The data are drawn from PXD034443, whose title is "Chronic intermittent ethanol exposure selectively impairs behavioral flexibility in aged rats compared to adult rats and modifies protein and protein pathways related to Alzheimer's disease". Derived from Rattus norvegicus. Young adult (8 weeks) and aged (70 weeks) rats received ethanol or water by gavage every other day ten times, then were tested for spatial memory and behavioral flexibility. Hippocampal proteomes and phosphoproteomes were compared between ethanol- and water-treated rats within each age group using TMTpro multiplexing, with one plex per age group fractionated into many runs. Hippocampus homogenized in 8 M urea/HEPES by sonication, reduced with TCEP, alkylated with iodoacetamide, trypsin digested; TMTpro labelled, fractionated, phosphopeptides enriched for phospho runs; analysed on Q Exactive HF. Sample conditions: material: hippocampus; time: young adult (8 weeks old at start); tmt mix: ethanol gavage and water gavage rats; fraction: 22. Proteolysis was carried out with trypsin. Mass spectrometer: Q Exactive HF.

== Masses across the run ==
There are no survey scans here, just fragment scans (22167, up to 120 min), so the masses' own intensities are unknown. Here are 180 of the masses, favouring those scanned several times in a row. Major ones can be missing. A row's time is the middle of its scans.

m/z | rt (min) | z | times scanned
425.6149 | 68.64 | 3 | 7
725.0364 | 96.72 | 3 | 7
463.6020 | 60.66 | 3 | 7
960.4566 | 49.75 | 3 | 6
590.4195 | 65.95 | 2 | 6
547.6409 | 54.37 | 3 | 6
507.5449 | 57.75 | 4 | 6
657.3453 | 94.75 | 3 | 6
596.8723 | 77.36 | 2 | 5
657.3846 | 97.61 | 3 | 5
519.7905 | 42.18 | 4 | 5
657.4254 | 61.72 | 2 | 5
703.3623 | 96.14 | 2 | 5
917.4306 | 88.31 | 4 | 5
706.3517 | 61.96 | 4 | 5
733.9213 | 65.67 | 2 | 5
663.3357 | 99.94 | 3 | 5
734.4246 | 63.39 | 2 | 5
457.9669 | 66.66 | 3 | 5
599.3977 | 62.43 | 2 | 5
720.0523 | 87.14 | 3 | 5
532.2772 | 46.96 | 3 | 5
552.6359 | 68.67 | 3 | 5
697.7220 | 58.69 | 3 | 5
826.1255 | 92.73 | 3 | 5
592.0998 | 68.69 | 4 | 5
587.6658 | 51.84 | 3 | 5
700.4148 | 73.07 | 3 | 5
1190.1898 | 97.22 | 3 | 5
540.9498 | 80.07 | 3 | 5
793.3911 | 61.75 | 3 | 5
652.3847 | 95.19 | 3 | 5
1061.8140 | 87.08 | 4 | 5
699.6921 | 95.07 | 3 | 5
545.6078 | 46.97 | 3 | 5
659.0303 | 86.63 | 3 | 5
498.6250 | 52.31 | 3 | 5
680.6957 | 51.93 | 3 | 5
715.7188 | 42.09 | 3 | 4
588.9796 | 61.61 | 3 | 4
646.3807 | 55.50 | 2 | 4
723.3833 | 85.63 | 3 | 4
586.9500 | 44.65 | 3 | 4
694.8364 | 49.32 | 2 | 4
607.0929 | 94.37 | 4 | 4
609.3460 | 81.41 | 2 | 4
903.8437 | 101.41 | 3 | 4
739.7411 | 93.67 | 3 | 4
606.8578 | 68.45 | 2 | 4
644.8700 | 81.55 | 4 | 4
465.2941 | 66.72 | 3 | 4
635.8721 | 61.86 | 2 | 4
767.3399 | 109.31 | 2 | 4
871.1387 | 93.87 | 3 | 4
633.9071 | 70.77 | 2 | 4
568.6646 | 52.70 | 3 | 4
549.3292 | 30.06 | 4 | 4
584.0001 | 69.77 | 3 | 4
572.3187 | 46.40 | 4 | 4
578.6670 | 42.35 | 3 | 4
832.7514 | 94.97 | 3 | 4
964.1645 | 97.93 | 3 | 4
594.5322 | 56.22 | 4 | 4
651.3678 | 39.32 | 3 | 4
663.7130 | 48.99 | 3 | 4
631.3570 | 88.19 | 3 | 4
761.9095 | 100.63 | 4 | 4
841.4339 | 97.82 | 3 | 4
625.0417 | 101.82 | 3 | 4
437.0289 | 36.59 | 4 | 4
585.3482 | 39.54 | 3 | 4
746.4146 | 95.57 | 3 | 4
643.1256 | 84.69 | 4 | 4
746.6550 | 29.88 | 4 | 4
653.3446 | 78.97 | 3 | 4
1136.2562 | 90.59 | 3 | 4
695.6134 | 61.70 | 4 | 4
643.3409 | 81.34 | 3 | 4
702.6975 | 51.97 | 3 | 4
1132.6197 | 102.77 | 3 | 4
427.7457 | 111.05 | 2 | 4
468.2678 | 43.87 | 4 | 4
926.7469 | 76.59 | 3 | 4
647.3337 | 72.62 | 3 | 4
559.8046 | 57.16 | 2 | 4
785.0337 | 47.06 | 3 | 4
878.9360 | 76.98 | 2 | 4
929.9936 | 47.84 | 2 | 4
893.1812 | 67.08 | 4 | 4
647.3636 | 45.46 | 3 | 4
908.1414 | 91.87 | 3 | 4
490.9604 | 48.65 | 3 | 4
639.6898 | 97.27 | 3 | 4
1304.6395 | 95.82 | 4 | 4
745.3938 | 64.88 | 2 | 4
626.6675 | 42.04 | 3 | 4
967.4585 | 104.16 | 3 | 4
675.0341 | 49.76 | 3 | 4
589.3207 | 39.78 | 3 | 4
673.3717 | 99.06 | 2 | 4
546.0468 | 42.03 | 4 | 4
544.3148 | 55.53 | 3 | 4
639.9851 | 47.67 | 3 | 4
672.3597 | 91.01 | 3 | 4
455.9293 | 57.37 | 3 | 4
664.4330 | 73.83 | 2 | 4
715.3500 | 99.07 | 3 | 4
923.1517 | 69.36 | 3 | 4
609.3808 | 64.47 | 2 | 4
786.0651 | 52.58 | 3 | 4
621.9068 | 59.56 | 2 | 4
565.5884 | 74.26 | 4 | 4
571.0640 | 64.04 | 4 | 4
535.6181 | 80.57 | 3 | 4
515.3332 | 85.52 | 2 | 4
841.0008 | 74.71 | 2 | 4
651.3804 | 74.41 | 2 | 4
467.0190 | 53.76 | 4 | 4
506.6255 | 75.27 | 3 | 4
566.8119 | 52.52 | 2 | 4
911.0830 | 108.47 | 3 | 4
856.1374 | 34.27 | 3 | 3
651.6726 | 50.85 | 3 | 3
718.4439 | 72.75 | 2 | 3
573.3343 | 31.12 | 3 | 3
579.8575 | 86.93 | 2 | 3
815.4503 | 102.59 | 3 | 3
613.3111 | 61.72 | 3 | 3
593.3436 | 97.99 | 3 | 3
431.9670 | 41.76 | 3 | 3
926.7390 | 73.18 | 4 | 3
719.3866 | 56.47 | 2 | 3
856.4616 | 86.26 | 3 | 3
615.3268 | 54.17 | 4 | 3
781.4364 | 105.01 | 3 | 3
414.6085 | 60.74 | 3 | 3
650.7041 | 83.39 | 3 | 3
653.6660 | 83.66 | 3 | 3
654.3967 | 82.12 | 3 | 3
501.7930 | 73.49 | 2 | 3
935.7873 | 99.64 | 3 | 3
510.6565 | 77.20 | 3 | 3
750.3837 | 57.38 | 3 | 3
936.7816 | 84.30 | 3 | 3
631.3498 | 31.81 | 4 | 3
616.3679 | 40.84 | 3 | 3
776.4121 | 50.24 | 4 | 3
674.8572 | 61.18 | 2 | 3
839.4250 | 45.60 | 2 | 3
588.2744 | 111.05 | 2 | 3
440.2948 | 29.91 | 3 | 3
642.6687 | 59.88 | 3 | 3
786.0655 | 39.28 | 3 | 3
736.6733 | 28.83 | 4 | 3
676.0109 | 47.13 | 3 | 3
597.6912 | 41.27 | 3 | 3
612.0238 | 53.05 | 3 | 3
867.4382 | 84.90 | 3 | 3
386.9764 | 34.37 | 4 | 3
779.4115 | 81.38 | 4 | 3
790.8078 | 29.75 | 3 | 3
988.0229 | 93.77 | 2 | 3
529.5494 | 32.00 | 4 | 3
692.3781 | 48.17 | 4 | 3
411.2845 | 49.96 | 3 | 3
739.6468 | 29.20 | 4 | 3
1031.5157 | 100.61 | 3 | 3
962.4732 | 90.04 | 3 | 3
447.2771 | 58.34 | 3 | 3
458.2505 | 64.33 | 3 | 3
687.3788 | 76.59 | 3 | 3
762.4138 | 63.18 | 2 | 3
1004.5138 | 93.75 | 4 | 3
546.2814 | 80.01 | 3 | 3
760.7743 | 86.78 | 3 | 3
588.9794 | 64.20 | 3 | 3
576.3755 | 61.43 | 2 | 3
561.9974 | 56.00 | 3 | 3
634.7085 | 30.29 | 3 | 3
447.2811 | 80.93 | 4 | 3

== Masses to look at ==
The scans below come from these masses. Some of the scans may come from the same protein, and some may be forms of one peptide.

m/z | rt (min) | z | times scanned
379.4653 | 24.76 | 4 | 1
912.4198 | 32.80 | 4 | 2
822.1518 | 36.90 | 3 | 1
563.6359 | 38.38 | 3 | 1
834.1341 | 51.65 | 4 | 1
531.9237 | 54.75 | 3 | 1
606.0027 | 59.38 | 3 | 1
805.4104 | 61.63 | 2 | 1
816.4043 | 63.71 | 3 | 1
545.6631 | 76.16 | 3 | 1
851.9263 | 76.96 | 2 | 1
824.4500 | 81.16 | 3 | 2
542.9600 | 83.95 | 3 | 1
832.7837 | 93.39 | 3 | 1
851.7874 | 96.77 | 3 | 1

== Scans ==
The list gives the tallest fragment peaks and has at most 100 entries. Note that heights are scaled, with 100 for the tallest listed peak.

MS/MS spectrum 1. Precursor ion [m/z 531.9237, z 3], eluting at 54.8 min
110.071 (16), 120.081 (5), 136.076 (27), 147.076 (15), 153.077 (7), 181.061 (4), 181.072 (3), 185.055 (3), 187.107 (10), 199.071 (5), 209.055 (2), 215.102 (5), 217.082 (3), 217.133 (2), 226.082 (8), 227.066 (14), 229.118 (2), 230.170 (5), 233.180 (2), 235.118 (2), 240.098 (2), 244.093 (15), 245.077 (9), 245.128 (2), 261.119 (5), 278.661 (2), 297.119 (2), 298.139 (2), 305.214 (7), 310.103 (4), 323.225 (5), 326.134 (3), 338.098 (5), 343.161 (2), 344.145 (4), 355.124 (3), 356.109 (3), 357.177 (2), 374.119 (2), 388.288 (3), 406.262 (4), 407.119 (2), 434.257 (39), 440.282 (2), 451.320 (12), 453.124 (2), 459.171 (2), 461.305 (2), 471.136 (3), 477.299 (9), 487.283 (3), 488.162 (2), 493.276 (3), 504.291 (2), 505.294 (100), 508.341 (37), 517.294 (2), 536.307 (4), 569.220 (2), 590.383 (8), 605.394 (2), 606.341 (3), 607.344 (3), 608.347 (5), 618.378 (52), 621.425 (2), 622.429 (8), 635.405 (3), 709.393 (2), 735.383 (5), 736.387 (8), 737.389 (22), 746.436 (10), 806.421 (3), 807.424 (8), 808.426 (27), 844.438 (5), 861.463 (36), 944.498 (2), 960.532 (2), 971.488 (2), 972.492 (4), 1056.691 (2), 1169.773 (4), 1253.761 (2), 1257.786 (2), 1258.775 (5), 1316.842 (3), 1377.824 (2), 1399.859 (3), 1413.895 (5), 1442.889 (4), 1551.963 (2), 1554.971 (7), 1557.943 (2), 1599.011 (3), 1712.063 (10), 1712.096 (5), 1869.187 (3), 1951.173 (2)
Matched peaks:
- y_1, 147.08
- y_2, 261.12
- y_8^3, 326.13
- b_1, 434.26
- b_2, 505.29
- b_3, 618.38
- b_4, 746.44
- b_5, 861.46
- b_6, 960.53
- y_2-17, 244.09
- y_4-17, 488.16
- b_2-18, 487.28
- b_5-17, 844.44
- a_1, 406.26
- a_2, 477.30
- a_3, 590.38
- internal DV-28, 187.11
- internal DV, 215.10
- internal ED-28, 217.08
- internal ED-18, 227.07
- internal VE, 229.12
- internal ED, 245.08
- internal QDV, 343.16
- internal DVE, 344.15
- internal EDE-18, 356.11
- internal LQD, 357.18
- internal EDE, 374.12
- internal DVED, 459.17
- whole tag, 305.21
Matches:
* [TMTpro]-EALQDVEDENQ (very high)
Further peaks fit a co-eluting peptide: [TMTpro]-ETAEAYLGK[TMTpro] (3+, m/z 530.64): y_1 451.32, y_2 508.34, b_3 606.34, y_3 621.43, b_4 735.38, b_5 806.42

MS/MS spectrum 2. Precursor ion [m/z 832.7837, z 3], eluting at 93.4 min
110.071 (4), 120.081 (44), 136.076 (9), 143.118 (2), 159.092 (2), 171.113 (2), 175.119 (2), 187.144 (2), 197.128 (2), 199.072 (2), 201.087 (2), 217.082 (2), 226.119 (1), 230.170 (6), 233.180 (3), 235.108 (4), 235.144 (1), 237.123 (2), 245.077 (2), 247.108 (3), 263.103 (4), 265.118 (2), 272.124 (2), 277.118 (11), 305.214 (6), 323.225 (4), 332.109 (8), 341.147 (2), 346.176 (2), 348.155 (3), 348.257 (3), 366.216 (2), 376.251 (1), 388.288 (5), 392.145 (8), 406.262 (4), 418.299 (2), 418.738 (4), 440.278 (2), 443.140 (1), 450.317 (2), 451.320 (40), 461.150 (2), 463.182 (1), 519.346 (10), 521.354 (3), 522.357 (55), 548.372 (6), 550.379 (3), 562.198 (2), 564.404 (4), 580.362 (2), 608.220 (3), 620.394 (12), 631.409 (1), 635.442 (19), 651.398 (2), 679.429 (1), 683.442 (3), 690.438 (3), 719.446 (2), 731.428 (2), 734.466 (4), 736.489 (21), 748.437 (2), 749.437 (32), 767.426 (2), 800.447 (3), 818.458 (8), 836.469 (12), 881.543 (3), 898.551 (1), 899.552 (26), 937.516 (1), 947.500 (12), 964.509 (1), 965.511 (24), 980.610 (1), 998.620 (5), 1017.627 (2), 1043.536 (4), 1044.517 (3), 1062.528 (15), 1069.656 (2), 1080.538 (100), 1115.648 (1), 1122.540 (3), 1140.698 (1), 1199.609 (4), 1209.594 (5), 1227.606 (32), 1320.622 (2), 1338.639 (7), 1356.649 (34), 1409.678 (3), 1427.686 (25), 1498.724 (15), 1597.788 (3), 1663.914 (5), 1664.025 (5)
Matched peaks:
- y_1, 451.32
- y_2, 522.36
- y_3, 635.44
- y_4, 736.49
- y_5, 899.55
- y_6, 998.62
- y_7, 1069.66
- y_8, 1140.70
- b_1, 406.26
- b_2, 519.35
- b_3, 620.39
- b_4, 749.44
- b_5, 836.47
- b_6, 965.51
- b_7, 1080.54
- b_8, 1227.61
- b_9, 1356.65
- b_10, 1427.69
- b_11, 1498.72
- b_12, 1597.79
- y_5-18, 881.54
- y_6-18, 980.61
- b_4-18, 731.43
- b_5-18, 818.46
- b_6-18, 947.50
- b_7-18, 1062.53
- b_8-18, 1209.59
- b_9-18, 1338.64
- b_10-18, 1409.68
- a_6, 937.52
- a_8, 1199.61
- internal AV-28, 143.12
- internal AV, 171.11
- internal ES-18, 199.07
- internal EA, 201.09
- internal ES, 217.08
- internal DF-28, 235.11
- internal YT-28, 237.12
- internal ED, 245.08
- internal YT-18, 247.11
- internal DF, 263.10
- internal YT, 265.12
- internal EAA, 272.12
- internal FE, 277.12
- internal SED, 332.11
- internal FEA, 348.16
- internal EDF, 392.15
- internal ESED, 461.15
- internal DFEA, 463.18
- F immonium, 120.08
- Y immonium, 136.08
- whole tag, 305.21
Matches:
* [TMTpro]-TLTESEDFEAAVYTLAK[TMTpro] (very high)

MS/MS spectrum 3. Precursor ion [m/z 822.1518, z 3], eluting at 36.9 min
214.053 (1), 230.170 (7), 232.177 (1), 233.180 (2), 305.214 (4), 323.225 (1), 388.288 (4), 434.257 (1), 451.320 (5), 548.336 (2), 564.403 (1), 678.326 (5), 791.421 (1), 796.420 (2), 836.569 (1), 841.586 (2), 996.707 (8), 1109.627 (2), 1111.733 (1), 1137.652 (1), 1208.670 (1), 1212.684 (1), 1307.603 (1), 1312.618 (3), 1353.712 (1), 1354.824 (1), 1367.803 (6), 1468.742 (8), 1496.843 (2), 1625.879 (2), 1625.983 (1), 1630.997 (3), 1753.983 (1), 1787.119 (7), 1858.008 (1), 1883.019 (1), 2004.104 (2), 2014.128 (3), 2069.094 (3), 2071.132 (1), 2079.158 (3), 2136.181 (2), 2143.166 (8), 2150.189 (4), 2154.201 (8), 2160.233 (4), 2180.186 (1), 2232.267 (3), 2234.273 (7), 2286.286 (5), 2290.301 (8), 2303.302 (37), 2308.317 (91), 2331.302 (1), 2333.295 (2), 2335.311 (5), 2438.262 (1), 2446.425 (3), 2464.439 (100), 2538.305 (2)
Matched peaks:
- y_1, 451.32
- y_2, 564.40
- y_3, 996.71
- y_4, 1111.73
- y_7, 1354.82
- y_8, 1787.12
- b_1, 434.26
- b_3, 678.33
- b_7, 1353.71
- b_8, 1468.74
- b_10, 2014.13
- b_9-18, 1883.02
- prec, 2464.44
- whole tag, 305.21
Matches:
* [TMTpro]-EEN[Deamidated]K[TMTpro]GGEDK[TMTpro]LK[TMTpro] (high)

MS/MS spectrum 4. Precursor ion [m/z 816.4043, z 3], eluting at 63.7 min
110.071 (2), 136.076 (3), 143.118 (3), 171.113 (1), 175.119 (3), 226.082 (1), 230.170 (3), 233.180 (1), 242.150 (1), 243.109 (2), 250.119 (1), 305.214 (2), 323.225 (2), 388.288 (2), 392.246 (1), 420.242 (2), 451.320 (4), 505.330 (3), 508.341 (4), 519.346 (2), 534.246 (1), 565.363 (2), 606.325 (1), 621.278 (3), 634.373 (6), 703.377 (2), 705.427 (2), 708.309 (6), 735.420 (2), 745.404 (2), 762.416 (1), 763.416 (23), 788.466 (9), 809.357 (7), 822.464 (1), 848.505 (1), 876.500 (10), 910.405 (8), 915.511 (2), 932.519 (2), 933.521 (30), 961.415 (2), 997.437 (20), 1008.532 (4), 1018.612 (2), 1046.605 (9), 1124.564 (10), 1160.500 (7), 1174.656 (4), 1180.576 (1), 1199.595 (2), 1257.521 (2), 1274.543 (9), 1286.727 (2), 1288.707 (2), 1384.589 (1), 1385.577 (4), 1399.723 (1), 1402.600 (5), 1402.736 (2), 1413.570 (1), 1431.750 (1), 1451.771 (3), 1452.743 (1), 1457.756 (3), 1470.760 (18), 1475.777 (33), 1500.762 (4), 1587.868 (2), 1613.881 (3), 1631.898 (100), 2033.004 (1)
Matched peaks:
- y_1, 451.32
- y_2, 565.36
- y_4, 822.46
- y_8, 1180.58
- b_2, 519.35
- b_3, 705.43
- b_6, 1008.53
- b_4-18, 788.47
- whole tag, 305.21
Matches:
* [TMTpro]-TLWTSDMQGDGEEQNK[TMTpro] (high)

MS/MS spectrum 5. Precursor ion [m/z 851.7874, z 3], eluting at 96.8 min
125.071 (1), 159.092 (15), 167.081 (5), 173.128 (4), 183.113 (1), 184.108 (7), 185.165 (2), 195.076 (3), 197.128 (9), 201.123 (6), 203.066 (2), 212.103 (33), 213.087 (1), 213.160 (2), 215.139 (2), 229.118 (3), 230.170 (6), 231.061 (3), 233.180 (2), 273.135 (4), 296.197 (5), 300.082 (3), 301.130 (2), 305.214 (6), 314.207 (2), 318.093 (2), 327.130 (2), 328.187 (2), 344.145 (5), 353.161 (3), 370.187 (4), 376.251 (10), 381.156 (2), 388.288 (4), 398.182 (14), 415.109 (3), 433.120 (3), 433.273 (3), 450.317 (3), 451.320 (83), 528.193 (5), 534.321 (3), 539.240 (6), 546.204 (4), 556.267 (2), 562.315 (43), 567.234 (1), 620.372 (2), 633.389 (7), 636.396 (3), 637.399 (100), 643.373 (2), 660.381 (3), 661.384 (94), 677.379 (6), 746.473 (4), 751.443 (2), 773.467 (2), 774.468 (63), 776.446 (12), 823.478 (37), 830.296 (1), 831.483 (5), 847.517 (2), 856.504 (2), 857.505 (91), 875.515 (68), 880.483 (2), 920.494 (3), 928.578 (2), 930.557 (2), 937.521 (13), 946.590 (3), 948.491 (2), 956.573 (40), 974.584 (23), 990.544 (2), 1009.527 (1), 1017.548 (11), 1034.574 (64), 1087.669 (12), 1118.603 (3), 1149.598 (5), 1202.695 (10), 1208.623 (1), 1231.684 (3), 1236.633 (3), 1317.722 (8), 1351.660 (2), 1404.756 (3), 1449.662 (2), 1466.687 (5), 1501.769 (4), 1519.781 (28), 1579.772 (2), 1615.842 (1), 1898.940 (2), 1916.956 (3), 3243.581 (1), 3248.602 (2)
Matched peaks:
- y_1, 451.32
- y_2, 637.40
- y_3, 823.48
- y_4, 937.52
- y_5, 1034.57
- y_6, 1149.60
- y_7, 1236.63
- y_8, 1351.66
- y_9, 1466.69
- y_10, 1579.77
- b_1, 376.25
- b_2, 433.27
- b_3, 562.32
- b_4, 661.38
- b_5, 774.47
- b_6, 875.52
- b_7, 974.58
- b_8, 1087.67
- b_9, 1202.70
- b_10, 1317.72
- b_11, 1404.76
- b_12, 1519.78
- b_15, 1916.96
- y_2-17, 620.37
- y_4-17, 920.49
- y_5-17, 1017.55
- y_9-17, 1449.66
- b_4-18, 643.37
- b_6-18, 857.51
- b_7-18, 956.57
- b_12-18, 1501.77
- b_15-18, 1898.94
- a_3, 534.32
- a_4, 633.39
- a_5, 746.47
- a_6, 847.52
- a_7, 946.59
- internal TV-28, 173.13
- internal TV-18, 183.11
- internal PN-28, 184.11
- internal VI-28, 185.17
- internal IT-18, 197.13
- internal TV, 201.12
- internal DS, 203.07
- internal PN, 212.10
- internal DP, 213.09
- internal VI, 213.16
- internal IT, 215.14
- internal EV, 229.12
- internal DD, 231.06
- internal NW-28, 273.14
- internal VIT-18, 296.20
- internal DDS-18, 300.08
- internal NW, 301.13
- internal VIT, 314.21
- internal DDS, 318.09
- internal DPN, 327.13
- internal VLD, 328.19
- internal LDD, 344.15
- internal PNW, 398.18
- internal DDSD, 433.12
- W immonium, 159.09
- whole tag, 305.21
Matches:
* [TMTpro]-AGEVITVLDDSDPNWWK[TMTpro] (very high)

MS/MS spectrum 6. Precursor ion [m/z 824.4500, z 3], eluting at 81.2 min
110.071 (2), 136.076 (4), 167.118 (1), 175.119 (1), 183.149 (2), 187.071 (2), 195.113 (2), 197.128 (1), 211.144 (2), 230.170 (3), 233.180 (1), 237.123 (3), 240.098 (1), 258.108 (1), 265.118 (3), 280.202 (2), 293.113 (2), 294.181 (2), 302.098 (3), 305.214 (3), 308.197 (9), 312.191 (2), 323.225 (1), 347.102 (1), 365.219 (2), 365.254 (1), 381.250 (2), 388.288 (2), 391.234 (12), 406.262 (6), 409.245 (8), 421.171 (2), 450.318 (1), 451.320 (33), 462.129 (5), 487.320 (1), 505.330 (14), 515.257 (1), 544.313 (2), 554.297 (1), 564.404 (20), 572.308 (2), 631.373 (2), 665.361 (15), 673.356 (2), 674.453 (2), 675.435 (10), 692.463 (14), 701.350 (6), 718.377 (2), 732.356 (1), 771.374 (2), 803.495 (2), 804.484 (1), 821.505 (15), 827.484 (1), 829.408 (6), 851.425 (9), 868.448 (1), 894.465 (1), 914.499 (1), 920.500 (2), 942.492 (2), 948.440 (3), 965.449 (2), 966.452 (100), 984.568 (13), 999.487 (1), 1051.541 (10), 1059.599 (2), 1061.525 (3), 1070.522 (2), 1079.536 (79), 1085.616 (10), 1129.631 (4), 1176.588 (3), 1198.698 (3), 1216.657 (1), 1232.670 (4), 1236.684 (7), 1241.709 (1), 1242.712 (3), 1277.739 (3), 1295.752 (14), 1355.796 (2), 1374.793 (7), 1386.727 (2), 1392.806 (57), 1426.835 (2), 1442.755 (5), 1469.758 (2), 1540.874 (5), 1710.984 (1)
Matched peaks:
- y_1, 451.32
- y_2, 564.40
- y_3, 692.46
- y_4, 821.51
- y_5, 984.57
- y_6, 1085.62
- y_7, 1198.70
- y_8, 1295.75
- y_9, 1392.81
- b_1, 406.26
- b_2, 505.33
- b_3, 665.36
- b_5, 851.43
- b_6, 966.45
- b_7, 1079.54
- b_8, 1176.59
- b_10, 1386.73
- y_3-18, 674.45
- y_3-17, 675.44
- y_4-18, 803.50
- y_4-17, 804.48
- y_8-18, 1277.74
- y_9-18, 1374.79
- b_2-18, 487.32
- b_6-18, 948.44
- b_7-18, 1061.53
- b_11-18, 1469.76
- a_7, 1051.54
- internal PP-28, 167.12
- internal LP-28, 183.15
- internal GE, 187.07
- internal PP, 195.11
- internal LP, 211.14
- internal TY-28, 237.12
- internal EQ-18, 240.10
- internal EQ, 258.11
- internal TY, 265.12
- internal YE, 293.11
- internal PLT-18, 294.18
- internal GED, 302.10
- internal LPP, 308.20
- internal PLT, 312.19
- internal C[Carbamidomethyl]GE, 347.10
- internal PPLT, 409.25
- internal YEQ, 421.17
- internal C[Carbamidomethyl]GED, 462.13
- internal PPLTY, 572.31
- internal PPLTYE, 701.35
- internal PLTYEQ, 732.36
- Y immonium, 136.08
- whole tag, 305.21
Matches:
* [TMTpro]-TVC[Carbamidomethyl]GEDLPPLTYEQLK[TMTpro] (very high)

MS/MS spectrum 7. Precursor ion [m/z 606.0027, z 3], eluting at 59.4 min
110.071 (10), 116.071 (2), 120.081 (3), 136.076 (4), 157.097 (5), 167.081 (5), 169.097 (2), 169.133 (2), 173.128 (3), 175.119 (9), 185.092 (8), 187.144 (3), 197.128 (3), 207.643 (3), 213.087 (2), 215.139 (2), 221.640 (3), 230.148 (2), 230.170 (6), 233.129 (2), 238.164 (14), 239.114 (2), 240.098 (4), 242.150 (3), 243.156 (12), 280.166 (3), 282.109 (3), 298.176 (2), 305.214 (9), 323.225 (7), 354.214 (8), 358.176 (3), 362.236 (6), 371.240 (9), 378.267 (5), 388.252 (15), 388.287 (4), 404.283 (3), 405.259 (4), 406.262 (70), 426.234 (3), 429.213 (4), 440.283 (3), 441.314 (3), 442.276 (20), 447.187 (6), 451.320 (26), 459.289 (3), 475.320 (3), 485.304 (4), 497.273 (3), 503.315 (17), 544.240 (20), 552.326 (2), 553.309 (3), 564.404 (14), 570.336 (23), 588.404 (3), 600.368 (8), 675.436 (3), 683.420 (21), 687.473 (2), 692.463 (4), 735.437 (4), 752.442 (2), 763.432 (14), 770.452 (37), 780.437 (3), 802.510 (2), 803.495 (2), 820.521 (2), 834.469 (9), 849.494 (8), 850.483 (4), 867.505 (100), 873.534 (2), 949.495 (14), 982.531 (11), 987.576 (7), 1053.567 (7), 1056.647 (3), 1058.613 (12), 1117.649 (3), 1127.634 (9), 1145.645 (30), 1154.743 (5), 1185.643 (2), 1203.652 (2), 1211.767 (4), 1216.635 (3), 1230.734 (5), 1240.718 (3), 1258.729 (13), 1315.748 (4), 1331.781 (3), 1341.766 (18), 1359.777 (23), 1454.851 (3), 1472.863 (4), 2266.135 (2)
Matched peaks:
- y_1, 175.12
- y_3, 371.24
- y_4, 442.28
- y_4^2, 221.64
- y_5, 570.34
- y_6, 683.42
- y_7, 770.45
- y_8, 867.51
- y_9, 982.53
- y_10, 1053.57
- y_11, 1216.64
- b_1, 406.26
- b_2, 503.32
- b_3, 600.37
- b_4, 763.43
- b_5, 834.47
- b_6, 949.50
- y_3-17, 354.21
- y_5-17, 553.31
- y_7-18, 752.44
- y_8-18, 849.49
- y_8-17, 850.48
- b_2-18, 485.30
- a_1, 378.27
- a_2, 475.32
- a_4, 735.44
- internal PS-28, 157.10
- internal PS-18, 167.08
- internal AP, 169.10
- internal PV-28, 169.13
- internal PS, 185.09
- internal PV, 197.13
- internal DP, 213.09
- internal LQ, 242.15
- internal PSL-18, 280.17
- internal PSL, 298.18
- internal PPY, 358.18
- internal PSLQ, 426.23
- internal PPYA, 429.21
- internal PYAD, 447.19
- internal PSLQA, 497.27
- internal PPYAD, 544.24
- Y immonium, 136.08
- whole tag, 305.21
Matches:
* [TMTpro]-TPPYADPSLQAPVR (very high)

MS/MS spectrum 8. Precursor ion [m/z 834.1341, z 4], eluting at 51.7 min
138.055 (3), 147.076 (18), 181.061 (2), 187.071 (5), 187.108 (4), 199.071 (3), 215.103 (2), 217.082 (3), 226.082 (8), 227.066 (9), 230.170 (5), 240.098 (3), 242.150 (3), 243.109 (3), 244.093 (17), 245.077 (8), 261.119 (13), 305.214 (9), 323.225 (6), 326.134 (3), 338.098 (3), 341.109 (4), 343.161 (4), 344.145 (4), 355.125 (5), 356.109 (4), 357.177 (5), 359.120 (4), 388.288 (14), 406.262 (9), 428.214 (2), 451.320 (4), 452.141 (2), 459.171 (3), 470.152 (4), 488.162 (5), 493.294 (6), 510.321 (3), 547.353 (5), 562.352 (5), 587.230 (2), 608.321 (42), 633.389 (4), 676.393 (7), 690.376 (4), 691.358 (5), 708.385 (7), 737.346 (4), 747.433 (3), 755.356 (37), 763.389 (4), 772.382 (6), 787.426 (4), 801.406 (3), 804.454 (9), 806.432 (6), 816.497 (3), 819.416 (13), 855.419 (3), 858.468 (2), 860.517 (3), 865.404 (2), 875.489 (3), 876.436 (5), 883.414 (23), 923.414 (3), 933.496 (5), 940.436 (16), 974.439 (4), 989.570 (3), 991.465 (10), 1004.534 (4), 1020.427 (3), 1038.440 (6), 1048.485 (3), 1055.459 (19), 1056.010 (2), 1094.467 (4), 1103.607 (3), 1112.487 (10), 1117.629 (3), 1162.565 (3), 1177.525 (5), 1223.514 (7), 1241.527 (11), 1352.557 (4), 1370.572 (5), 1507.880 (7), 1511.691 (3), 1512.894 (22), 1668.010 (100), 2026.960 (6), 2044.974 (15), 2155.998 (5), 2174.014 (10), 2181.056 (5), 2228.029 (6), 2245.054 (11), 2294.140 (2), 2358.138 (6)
Relative to scan 1, the neutral mass is about 1739.76 Da heavier. Recurring here: scan 1's y_1 and y_2. Moved by the same mass: scan 1's b_1 to 2174.01 (b_14 here), b_2 to 2245.05 (b_15 here), b_3 to 2358.14 (b_16 here).
Matched peaks:
- y_1, 147.08
- y_2, 261.12
- b_1, 406.26
- b_2, 493.29
- b_3, 608.32
- b_4, 755.36
- b_5, 883.41
- b_6, 940.44
- b_7, 1055.46
- b_8, 1112.49
- b_9, 1241.53
- b_10, 1370.57
- b_13, 2044.97
- b_14, 2174.01
- b_15, 2245.05
- b_16, 2358.14
- y_2-18, 243.11
- y_2-17, 244.09
- y_4-17, 488.16
- b_4-64, 691.36
- b_4-18, 737.35
- b_5-64, 819.42
- b_5-18, 865.40
- b_6-64, 876.44
- b_6-17, 923.41
- b_7-64, 991.47
- b_7-17, 1038.44
- b_8-64, 1048.49
- b_8-18, 1094.47
- b_9-64, 1177.53
- b_9-18, 1223.51
- b_10-18, 1352.56
- b_13-18, 2026.96
- b_14-18, 2156.00
- b_15-64, 2181.06
- b_15-17, 2228.03
- b_16-64, 2294.14
- a_5, 855.42
- internal GE, 187.07
- internal DV-28, 187.11
- internal DV, 215.10
- internal ED-28, 217.08
- internal ED-18, 227.07
- internal LQ, 242.15
- internal ED, 245.08
- internal DVE-18, 326.13
- internal DEN-18, 341.11
- internal QDV, 343.16
- internal DVE, 344.15
- internal LQD, 357.18
- internal DEN, 359.12
- internal ALQD, 428.21
- internal DVED, 459.17
- internal NK[TMTpro], 547.35
- internal K[TMTpro]E, 562.35
- internal K[TMTpro]EA, 633.39
- internal NK[TMTpro]E, 676.39
- internal NK[TMTpro]EA, 747.43
- internal EQNK[TMTpro], 804.45
- whole tag, 305.21
Matches:
* [TMTpro]-TSDM[Oxidation]QGDGEEQNK[TMTpro]EALQDVEDENQ (very high)

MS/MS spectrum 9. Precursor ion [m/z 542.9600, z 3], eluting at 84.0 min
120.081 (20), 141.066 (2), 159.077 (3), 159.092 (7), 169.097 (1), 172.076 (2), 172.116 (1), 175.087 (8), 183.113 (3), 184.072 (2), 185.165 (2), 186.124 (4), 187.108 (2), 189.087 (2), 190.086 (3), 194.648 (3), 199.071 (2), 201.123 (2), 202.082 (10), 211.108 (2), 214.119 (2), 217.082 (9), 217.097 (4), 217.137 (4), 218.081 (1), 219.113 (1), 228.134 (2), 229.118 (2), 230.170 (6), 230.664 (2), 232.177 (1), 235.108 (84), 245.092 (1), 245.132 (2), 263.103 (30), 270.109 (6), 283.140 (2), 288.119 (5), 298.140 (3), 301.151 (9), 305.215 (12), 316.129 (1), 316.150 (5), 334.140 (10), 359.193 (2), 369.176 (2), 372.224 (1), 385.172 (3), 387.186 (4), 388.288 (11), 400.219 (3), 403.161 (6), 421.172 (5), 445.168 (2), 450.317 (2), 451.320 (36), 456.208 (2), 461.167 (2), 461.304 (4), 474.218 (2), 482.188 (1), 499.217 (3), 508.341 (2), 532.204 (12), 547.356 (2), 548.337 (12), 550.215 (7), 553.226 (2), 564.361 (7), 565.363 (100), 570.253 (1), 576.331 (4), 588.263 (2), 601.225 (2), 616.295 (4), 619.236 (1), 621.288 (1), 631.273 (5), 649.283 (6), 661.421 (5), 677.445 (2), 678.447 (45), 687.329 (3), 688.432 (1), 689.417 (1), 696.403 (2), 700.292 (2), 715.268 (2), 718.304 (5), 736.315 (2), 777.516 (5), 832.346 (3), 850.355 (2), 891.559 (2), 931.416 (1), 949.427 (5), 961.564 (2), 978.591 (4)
Matched peaks:
- y_1, 451.32
- y_2, 565.36
- y_3, 678.45
- y_4, 777.52
- y_5, 891.56
- y_6, 978.59
- b_2, 263.10
- b_3, 334.14
- b_4, 421.17
- b_5, 550.22
- b_6, 649.28
- b_7, 736.32
- b_8, 850.36
- b_9, 949.43
- y_2-18, 547.36
- y_2-17, 548.34
- y_3-17, 661.42
- y_6-17, 961.56
- b_2-18, 245.09
- b_3-18, 316.13
- b_4-18, 403.16
- b_5-18, 532.20
- b_6-18, 631.27
- b_7-18, 718.30
- b_8-18, 832.35
- b_9-18, 931.42
- a_2, 235.11
- a_6, 621.29
- internal AS-18, 141.07
- internal AS, 159.08
- internal VS-18, 169.10
- internal SN-18, 184.07
- internal NV-28, 186.12
- internal VS, 187.11
- internal SE-28, 189.09
- internal SE-18, 199.07
- internal EV-28, 201.12
- internal SN, 202.08
- internal EV-18, 211.11
- internal NV, 214.12
- internal SE, 217.08
- internal FA, 219.11
- internal LN, 228.13
- internal EV, 229.12
- internal ASE-18, 270.11
- internal VSN-18, 283.14
- internal ASE, 288.12
- internal SEV-18, 298.14
- internal VSN, 301.15
- internal SEV, 316.15
- internal ASEV, 387.19
- internal VSNV, 400.22
- F immonium, 120.08
- whole tag, 305.22
Matches:
* DFASEVSNVLNK[TMTpro] (very high)

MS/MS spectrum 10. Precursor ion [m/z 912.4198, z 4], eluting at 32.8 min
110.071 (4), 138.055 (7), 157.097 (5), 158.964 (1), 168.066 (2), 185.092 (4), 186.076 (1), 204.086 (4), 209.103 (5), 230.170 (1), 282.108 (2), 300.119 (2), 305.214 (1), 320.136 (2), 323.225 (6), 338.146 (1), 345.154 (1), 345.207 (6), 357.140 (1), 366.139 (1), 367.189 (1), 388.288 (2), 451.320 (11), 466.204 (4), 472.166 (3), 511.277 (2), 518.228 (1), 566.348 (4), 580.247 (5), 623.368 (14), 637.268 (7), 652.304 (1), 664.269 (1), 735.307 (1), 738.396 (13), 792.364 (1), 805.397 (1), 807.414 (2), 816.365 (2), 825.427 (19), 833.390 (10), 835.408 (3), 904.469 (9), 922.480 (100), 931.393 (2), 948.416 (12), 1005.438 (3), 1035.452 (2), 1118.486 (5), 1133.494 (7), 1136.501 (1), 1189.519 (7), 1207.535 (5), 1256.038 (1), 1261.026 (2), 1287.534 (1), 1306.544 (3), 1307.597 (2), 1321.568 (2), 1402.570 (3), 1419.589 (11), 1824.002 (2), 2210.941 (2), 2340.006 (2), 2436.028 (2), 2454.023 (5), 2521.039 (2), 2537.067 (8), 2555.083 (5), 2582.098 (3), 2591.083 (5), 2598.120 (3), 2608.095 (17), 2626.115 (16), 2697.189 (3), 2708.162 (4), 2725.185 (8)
Matched peaks:
- y_1, 451.32
- y_2, 566.35
- y_3, 623.37
- y_4, 738.40
- y_5, 825.43
- y_6, 922.48
- y_7^2, 511.28
- b_2, 209.10
- b_3, 338.15
- b_4, 466.20
- b_5, 580.25
- b_6, 637.27
- b_8, 833.39
- b_9, 948.42
- b_10, 1005.44
- b_11, 1133.49
- b_14, 1419.59
- b_22, 2210.94
- b_25, 2454.02
- b_26, 2555.08
- b_27, 2626.12
- b_28, 2725.19
- y_5-18, 807.41
- y_6-18, 904.47
- b_3-18, 320.14
- b_8-17, 816.37
- b_9-17, 931.39
- b_13-18, 1287.53
- b_14-17, 1402.57
- b_25-18, 2436.03
- b_26-18, 2537.07
- b_27-18, 2608.10
- b_28-17, 2708.16
- a_8, 805.40
- a_27, 2598.12
- a_28, 2697.19
- internal PS-28, 157.10
- internal PS, 185.09
- internal PSD-18, 282.11
- internal PSD, 300.12
- internal PSDG, 357.14
- internal PSDGD, 472.17
- H immonium, 110.07
- whole tag, 305.21
Matches:
* HAEQNGPVDGQGDNPGTQAAEHGADTAVPSDGDK[TMTpro] (very high)

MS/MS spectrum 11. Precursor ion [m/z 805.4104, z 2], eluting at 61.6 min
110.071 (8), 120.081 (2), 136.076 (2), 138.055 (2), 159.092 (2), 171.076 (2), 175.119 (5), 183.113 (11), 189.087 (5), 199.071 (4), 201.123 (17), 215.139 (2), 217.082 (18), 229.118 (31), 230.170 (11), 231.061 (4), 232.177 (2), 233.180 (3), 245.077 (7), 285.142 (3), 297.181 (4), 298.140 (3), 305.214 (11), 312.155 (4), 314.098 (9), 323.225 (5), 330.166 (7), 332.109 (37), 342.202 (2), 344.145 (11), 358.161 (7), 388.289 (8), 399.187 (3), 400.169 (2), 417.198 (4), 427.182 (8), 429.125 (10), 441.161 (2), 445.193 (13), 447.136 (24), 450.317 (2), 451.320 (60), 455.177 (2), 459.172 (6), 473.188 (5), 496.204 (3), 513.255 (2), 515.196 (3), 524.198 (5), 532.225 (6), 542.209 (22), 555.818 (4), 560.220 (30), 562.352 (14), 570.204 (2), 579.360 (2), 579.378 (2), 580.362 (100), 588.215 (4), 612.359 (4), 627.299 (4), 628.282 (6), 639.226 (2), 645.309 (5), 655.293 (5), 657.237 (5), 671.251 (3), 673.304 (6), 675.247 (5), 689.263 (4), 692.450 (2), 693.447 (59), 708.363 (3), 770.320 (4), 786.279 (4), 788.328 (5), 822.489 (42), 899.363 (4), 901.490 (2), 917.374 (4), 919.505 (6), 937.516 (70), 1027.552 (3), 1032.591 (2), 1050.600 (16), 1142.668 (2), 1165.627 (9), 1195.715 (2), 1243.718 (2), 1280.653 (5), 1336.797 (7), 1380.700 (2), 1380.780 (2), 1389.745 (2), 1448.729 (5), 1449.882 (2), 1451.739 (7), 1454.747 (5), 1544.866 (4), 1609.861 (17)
Matched peaks:
- y_1, 451.32
- y_2, 580.36
- y_3, 693.45
- y_4, 822.49
- y_5, 937.52
- y_6, 1050.60
- y_7, 1165.63
- y_8, 1280.65
- b_2, 229.12
- b_3, 330.17
- b_4, 445.19
- b_5, 560.22
- b_6, 673.30
- b_7, 788.33
- b_8, 917.37
- y_2-18, 562.35
- y_5-18, 919.51
- y_6-18, 1032.59
- b_3-18, 312.16
- b_4-18, 427.18
- b_5-18, 542.21
- b_6-18, 655.29
- b_7-18, 770.32
- b_8-18, 899.36
- a_2, 201.12
- a_4, 417.20
- a_5, 532.23
- a_6, 645.31
- internal DT-28, 189.09
- internal DT-18, 199.07
- internal DT, 217.08
- internal DD, 231.06
- internal DE, 245.08
- internal DTD-18, 314.10
- internal DTD, 332.11
- internal DDL, 344.15
- internal LDE, 358.16
- internal DTDD, 447.14
- internal DDLD, 459.17
- internal DLDE, 473.19
- whole tag, 305.21
Matches:
* LDTDDLDEIEK[TMTpro] (very high)

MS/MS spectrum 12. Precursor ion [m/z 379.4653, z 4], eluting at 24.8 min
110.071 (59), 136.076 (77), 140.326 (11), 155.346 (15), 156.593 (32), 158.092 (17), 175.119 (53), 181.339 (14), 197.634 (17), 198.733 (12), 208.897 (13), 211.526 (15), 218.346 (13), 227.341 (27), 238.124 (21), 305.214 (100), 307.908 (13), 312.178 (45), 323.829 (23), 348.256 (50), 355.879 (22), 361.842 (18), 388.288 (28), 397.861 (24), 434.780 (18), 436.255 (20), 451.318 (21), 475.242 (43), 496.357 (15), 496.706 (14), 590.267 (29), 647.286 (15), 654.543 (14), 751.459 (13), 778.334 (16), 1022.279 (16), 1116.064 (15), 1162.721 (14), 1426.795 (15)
Matched peaks:
- y_1, 175.12
- y_2, 312.18
- y_2^2, 156.59
- y_3, 475.24
- y_3^2, 238.12
- y_4, 590.27
- y_5, 647.29
- b_1, 436.26
- b_2^2, 434.78
- y_1-17, 158.09
- H immonium, 110.07
- Y immonium, 136.08
- whole tag, 305.21
Matches:
* [TMTpro]-MK[TMTpro]GDYHR (very high)

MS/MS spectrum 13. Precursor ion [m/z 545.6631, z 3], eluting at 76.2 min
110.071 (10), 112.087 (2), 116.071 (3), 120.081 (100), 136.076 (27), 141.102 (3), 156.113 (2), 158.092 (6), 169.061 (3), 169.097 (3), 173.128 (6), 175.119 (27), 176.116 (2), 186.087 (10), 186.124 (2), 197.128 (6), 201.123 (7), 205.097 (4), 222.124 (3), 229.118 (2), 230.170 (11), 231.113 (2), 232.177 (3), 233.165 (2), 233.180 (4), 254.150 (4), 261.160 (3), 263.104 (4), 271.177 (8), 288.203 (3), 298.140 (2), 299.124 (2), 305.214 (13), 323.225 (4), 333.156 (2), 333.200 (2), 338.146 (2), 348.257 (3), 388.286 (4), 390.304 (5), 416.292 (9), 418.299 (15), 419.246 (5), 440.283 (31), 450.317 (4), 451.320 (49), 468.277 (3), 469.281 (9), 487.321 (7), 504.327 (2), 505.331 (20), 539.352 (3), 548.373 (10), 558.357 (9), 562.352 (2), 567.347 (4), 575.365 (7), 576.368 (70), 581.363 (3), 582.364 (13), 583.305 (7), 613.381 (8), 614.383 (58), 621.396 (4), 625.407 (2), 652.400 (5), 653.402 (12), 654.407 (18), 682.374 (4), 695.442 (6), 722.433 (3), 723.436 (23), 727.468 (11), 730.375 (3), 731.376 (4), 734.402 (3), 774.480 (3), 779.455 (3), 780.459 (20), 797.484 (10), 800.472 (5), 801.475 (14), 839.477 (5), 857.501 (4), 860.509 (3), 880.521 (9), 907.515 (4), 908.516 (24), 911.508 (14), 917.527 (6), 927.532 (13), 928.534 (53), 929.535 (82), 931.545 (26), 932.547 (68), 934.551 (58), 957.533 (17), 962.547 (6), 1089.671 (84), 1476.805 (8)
Matched peaks:
- y_1, 451.32
- y_2, 614.38
- y_3, 727.47
- b_1, 418.30
- b_2, 505.33
- b_3, 576.37
- b_4, 723.44
- b_5, 780.46
- b_6, 908.52
- b_2-18, 487.32
- b_3-18, 558.36
- a_1, 390.30
- a_3, 548.37
- a_4, 695.44
- a_6, 880.52
- internal FGQ, 333.16
- F immonium, 120.08
- Y immonium, 136.08
- whole tag, 305.21
Matches:
* [TMTpro]-LSAFGQIYK[TMTpro] (very high)

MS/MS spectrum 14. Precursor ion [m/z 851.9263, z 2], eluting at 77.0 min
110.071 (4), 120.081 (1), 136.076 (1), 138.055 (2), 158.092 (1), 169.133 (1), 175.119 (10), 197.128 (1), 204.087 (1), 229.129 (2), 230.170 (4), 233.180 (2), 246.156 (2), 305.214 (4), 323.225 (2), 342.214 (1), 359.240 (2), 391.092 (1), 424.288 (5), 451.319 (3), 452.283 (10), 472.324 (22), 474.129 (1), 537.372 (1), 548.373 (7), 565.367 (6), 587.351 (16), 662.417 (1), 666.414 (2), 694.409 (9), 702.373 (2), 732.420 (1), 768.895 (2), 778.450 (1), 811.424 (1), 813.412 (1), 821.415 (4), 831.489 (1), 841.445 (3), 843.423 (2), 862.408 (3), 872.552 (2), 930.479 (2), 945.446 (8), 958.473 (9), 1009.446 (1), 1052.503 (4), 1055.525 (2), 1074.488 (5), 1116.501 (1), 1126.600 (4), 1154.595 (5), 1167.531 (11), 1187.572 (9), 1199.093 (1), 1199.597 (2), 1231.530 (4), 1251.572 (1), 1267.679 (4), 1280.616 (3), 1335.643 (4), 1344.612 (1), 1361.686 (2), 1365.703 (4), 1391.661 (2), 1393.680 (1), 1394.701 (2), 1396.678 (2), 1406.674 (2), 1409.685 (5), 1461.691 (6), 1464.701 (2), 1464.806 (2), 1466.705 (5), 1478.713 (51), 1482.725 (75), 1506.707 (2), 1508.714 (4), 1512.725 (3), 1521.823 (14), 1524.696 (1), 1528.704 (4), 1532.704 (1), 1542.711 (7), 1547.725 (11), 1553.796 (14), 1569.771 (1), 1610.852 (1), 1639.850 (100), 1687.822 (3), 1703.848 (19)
Matched peaks:
- y_1, 175.12
- y_2, 246.16
- y_3, 359.24
- y_4, 472.32
- y_5, 587.35
- y_6, 702.37
- y_7, 862.41
- y_8, 1009.45
- y_10, 1251.57
- b_1, 452.28
- b_2, 565.37
- b_3, 694.41
- b_4, 841.45
- b_6, 1116.50
- b_7, 1231.53
- b_8, 1344.61
- y_1-17, 158.09
- y_2-17, 229.13
- y_3-17, 342.21
- y_8-64, 945.45
- y_9-64, 1074.49
- y_10-64, 1187.57
- b_6-64, 1052.50
- b_7-64, 1167.53
- b_8-64, 1280.62
- a_1, 424.29
- a_2, 537.37
- a_3, 666.41
- F immonium, 120.08
- whole tag, 305.21
Matches:
* [TMTpro]-FLEM[Oxidation]C[Carbamidomethyl]DDLLAR (very high)

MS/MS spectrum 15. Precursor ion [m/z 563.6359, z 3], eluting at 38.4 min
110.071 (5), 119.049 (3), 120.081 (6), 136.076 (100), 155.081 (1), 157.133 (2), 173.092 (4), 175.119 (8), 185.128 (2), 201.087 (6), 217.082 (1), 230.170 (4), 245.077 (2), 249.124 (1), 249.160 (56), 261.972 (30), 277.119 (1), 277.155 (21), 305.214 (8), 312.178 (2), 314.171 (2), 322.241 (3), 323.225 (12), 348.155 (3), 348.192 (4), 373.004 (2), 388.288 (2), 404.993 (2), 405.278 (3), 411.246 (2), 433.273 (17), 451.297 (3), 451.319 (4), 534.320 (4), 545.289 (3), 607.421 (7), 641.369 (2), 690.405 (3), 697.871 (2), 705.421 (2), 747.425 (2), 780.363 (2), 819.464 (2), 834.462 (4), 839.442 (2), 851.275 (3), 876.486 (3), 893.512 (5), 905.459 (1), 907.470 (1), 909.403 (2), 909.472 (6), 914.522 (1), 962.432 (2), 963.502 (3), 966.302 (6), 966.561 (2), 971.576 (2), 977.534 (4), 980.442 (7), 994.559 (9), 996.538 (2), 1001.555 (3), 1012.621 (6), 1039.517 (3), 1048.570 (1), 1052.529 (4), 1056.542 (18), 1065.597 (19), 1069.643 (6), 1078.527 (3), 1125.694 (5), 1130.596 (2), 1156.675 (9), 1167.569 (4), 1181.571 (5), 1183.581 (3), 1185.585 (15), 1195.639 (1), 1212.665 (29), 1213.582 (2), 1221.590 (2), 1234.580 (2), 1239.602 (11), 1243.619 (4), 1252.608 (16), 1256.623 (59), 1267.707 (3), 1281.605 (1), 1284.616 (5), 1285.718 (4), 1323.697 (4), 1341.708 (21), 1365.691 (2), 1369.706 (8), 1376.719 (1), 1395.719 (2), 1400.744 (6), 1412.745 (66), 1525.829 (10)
Matched peaks:
- y_1, 451.32
- y_2, 607.42
- y_5, 893.51
- y_6, 994.56
- y_7, 1065.60
- y_8, 1212.67
- y_9, 1341.71
- y_10, 1412.75
- y_11, 1525.83
- b_2, 277.16
- b_3, 348.19
- y_3-17, 705.42
- y_4-17, 819.46
- y_5-17, 876.49
- y_6-17, 977.53
- y_7-17, 1048.57
- y_8-17, 1195.64
- y_9-18, 1323.70
- y_10-17, 1395.72
- y_10-18^2, 697.87
- a_2, 249.16
- internal AT-18, 155.08
- internal LA-28, 157.13
- internal AT, 173.09
- internal LA, 185.13
- internal AE, 201.09
- internal EF-28, 249.12
- internal EF, 277.12
- internal LAE, 314.17
- internal AEF, 348.16
- F immonium, 120.08
- Y immonium, 136.08
- whole tag, 305.21
Matches:
* YLAEFATGNDRK[TMTpro] (very high)

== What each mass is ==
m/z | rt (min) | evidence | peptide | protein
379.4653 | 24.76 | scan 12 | [TMTpro]-MK[TMTpro]GDYHR | Ywhae
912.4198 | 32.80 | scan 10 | HAEQNGPVDGQGDNPGTQAAEHGADTAVPSDGDK[TMTpro] | Hspa4
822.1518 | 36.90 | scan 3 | [TMTpro]-EEN[Deamidated]K[TMTpro]GGEDK[TMTpro]LK[TMTpro] | Ywhae
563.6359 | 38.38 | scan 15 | YLAEFATGNDRK[TMTpro] | Ywhae
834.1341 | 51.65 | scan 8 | [TMTpro]-TSDM[Oxidation]QGDGEEQNK[TMTpro]EALQDVEDENQ | Ywhae
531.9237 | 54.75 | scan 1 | [TMTpro]-EALQDVEDENQ | Ywhae
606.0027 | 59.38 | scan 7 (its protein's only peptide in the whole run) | [TMTpro]-TPPYADPSLQAPVR | Rela (rests on one peptide)
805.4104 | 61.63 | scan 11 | LDTDDLDEIEK[TMTpro] | Ddx19b
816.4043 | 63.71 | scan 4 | [TMTpro]-TLWTSDMQGDGEEQNK[TMTpro] | Ywhae
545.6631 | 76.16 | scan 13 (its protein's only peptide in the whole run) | [TMTpro]-LSAFGQIYK[TMTpro] | Strbp (rests on one peptide)
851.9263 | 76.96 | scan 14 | [TMTpro]-FLEM[Oxidation]C[Carbamidomethyl]DDLLAR | Hspa4
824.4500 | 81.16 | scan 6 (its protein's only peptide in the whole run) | [TMTpro]-TVC[Carbamidomethyl]GEDLPPLTYEQLK[TMTpro] | Cyp51a1 (rests on one peptide)
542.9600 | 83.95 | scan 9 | DFASEVSNVLNK[TMTpro] | Stam
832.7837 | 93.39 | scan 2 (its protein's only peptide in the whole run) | [TMTpro]-TLTESEDFEAAVYTLAK[TMTpro] | Naaa (rests on one peptide)
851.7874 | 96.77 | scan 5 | [TMTpro]-AGEVITVLDDSDPNWWK[TMTpro] | Stam

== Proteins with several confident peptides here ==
- Scans 1, 3, 4, 8, 12 and 15: 6 peptides of 14-3-3 protein epsilon (Ywhae, P62260). These scans cover residues 70-80, 124-142 and 229-255 of its 255 residues.
- Scans 5 and 9: 2 peptides of RCG55706 (Stam, A0A0G2K9W6). These scans cover residues 88-99 and 233-249 of its 547 residues.
- Scans 10 and 14: 2 peptides of Heat shock 70 kDa protein 4 (Hspa4, O88600). These scans cover residues 306-316 and 799-832 of its 840 residues.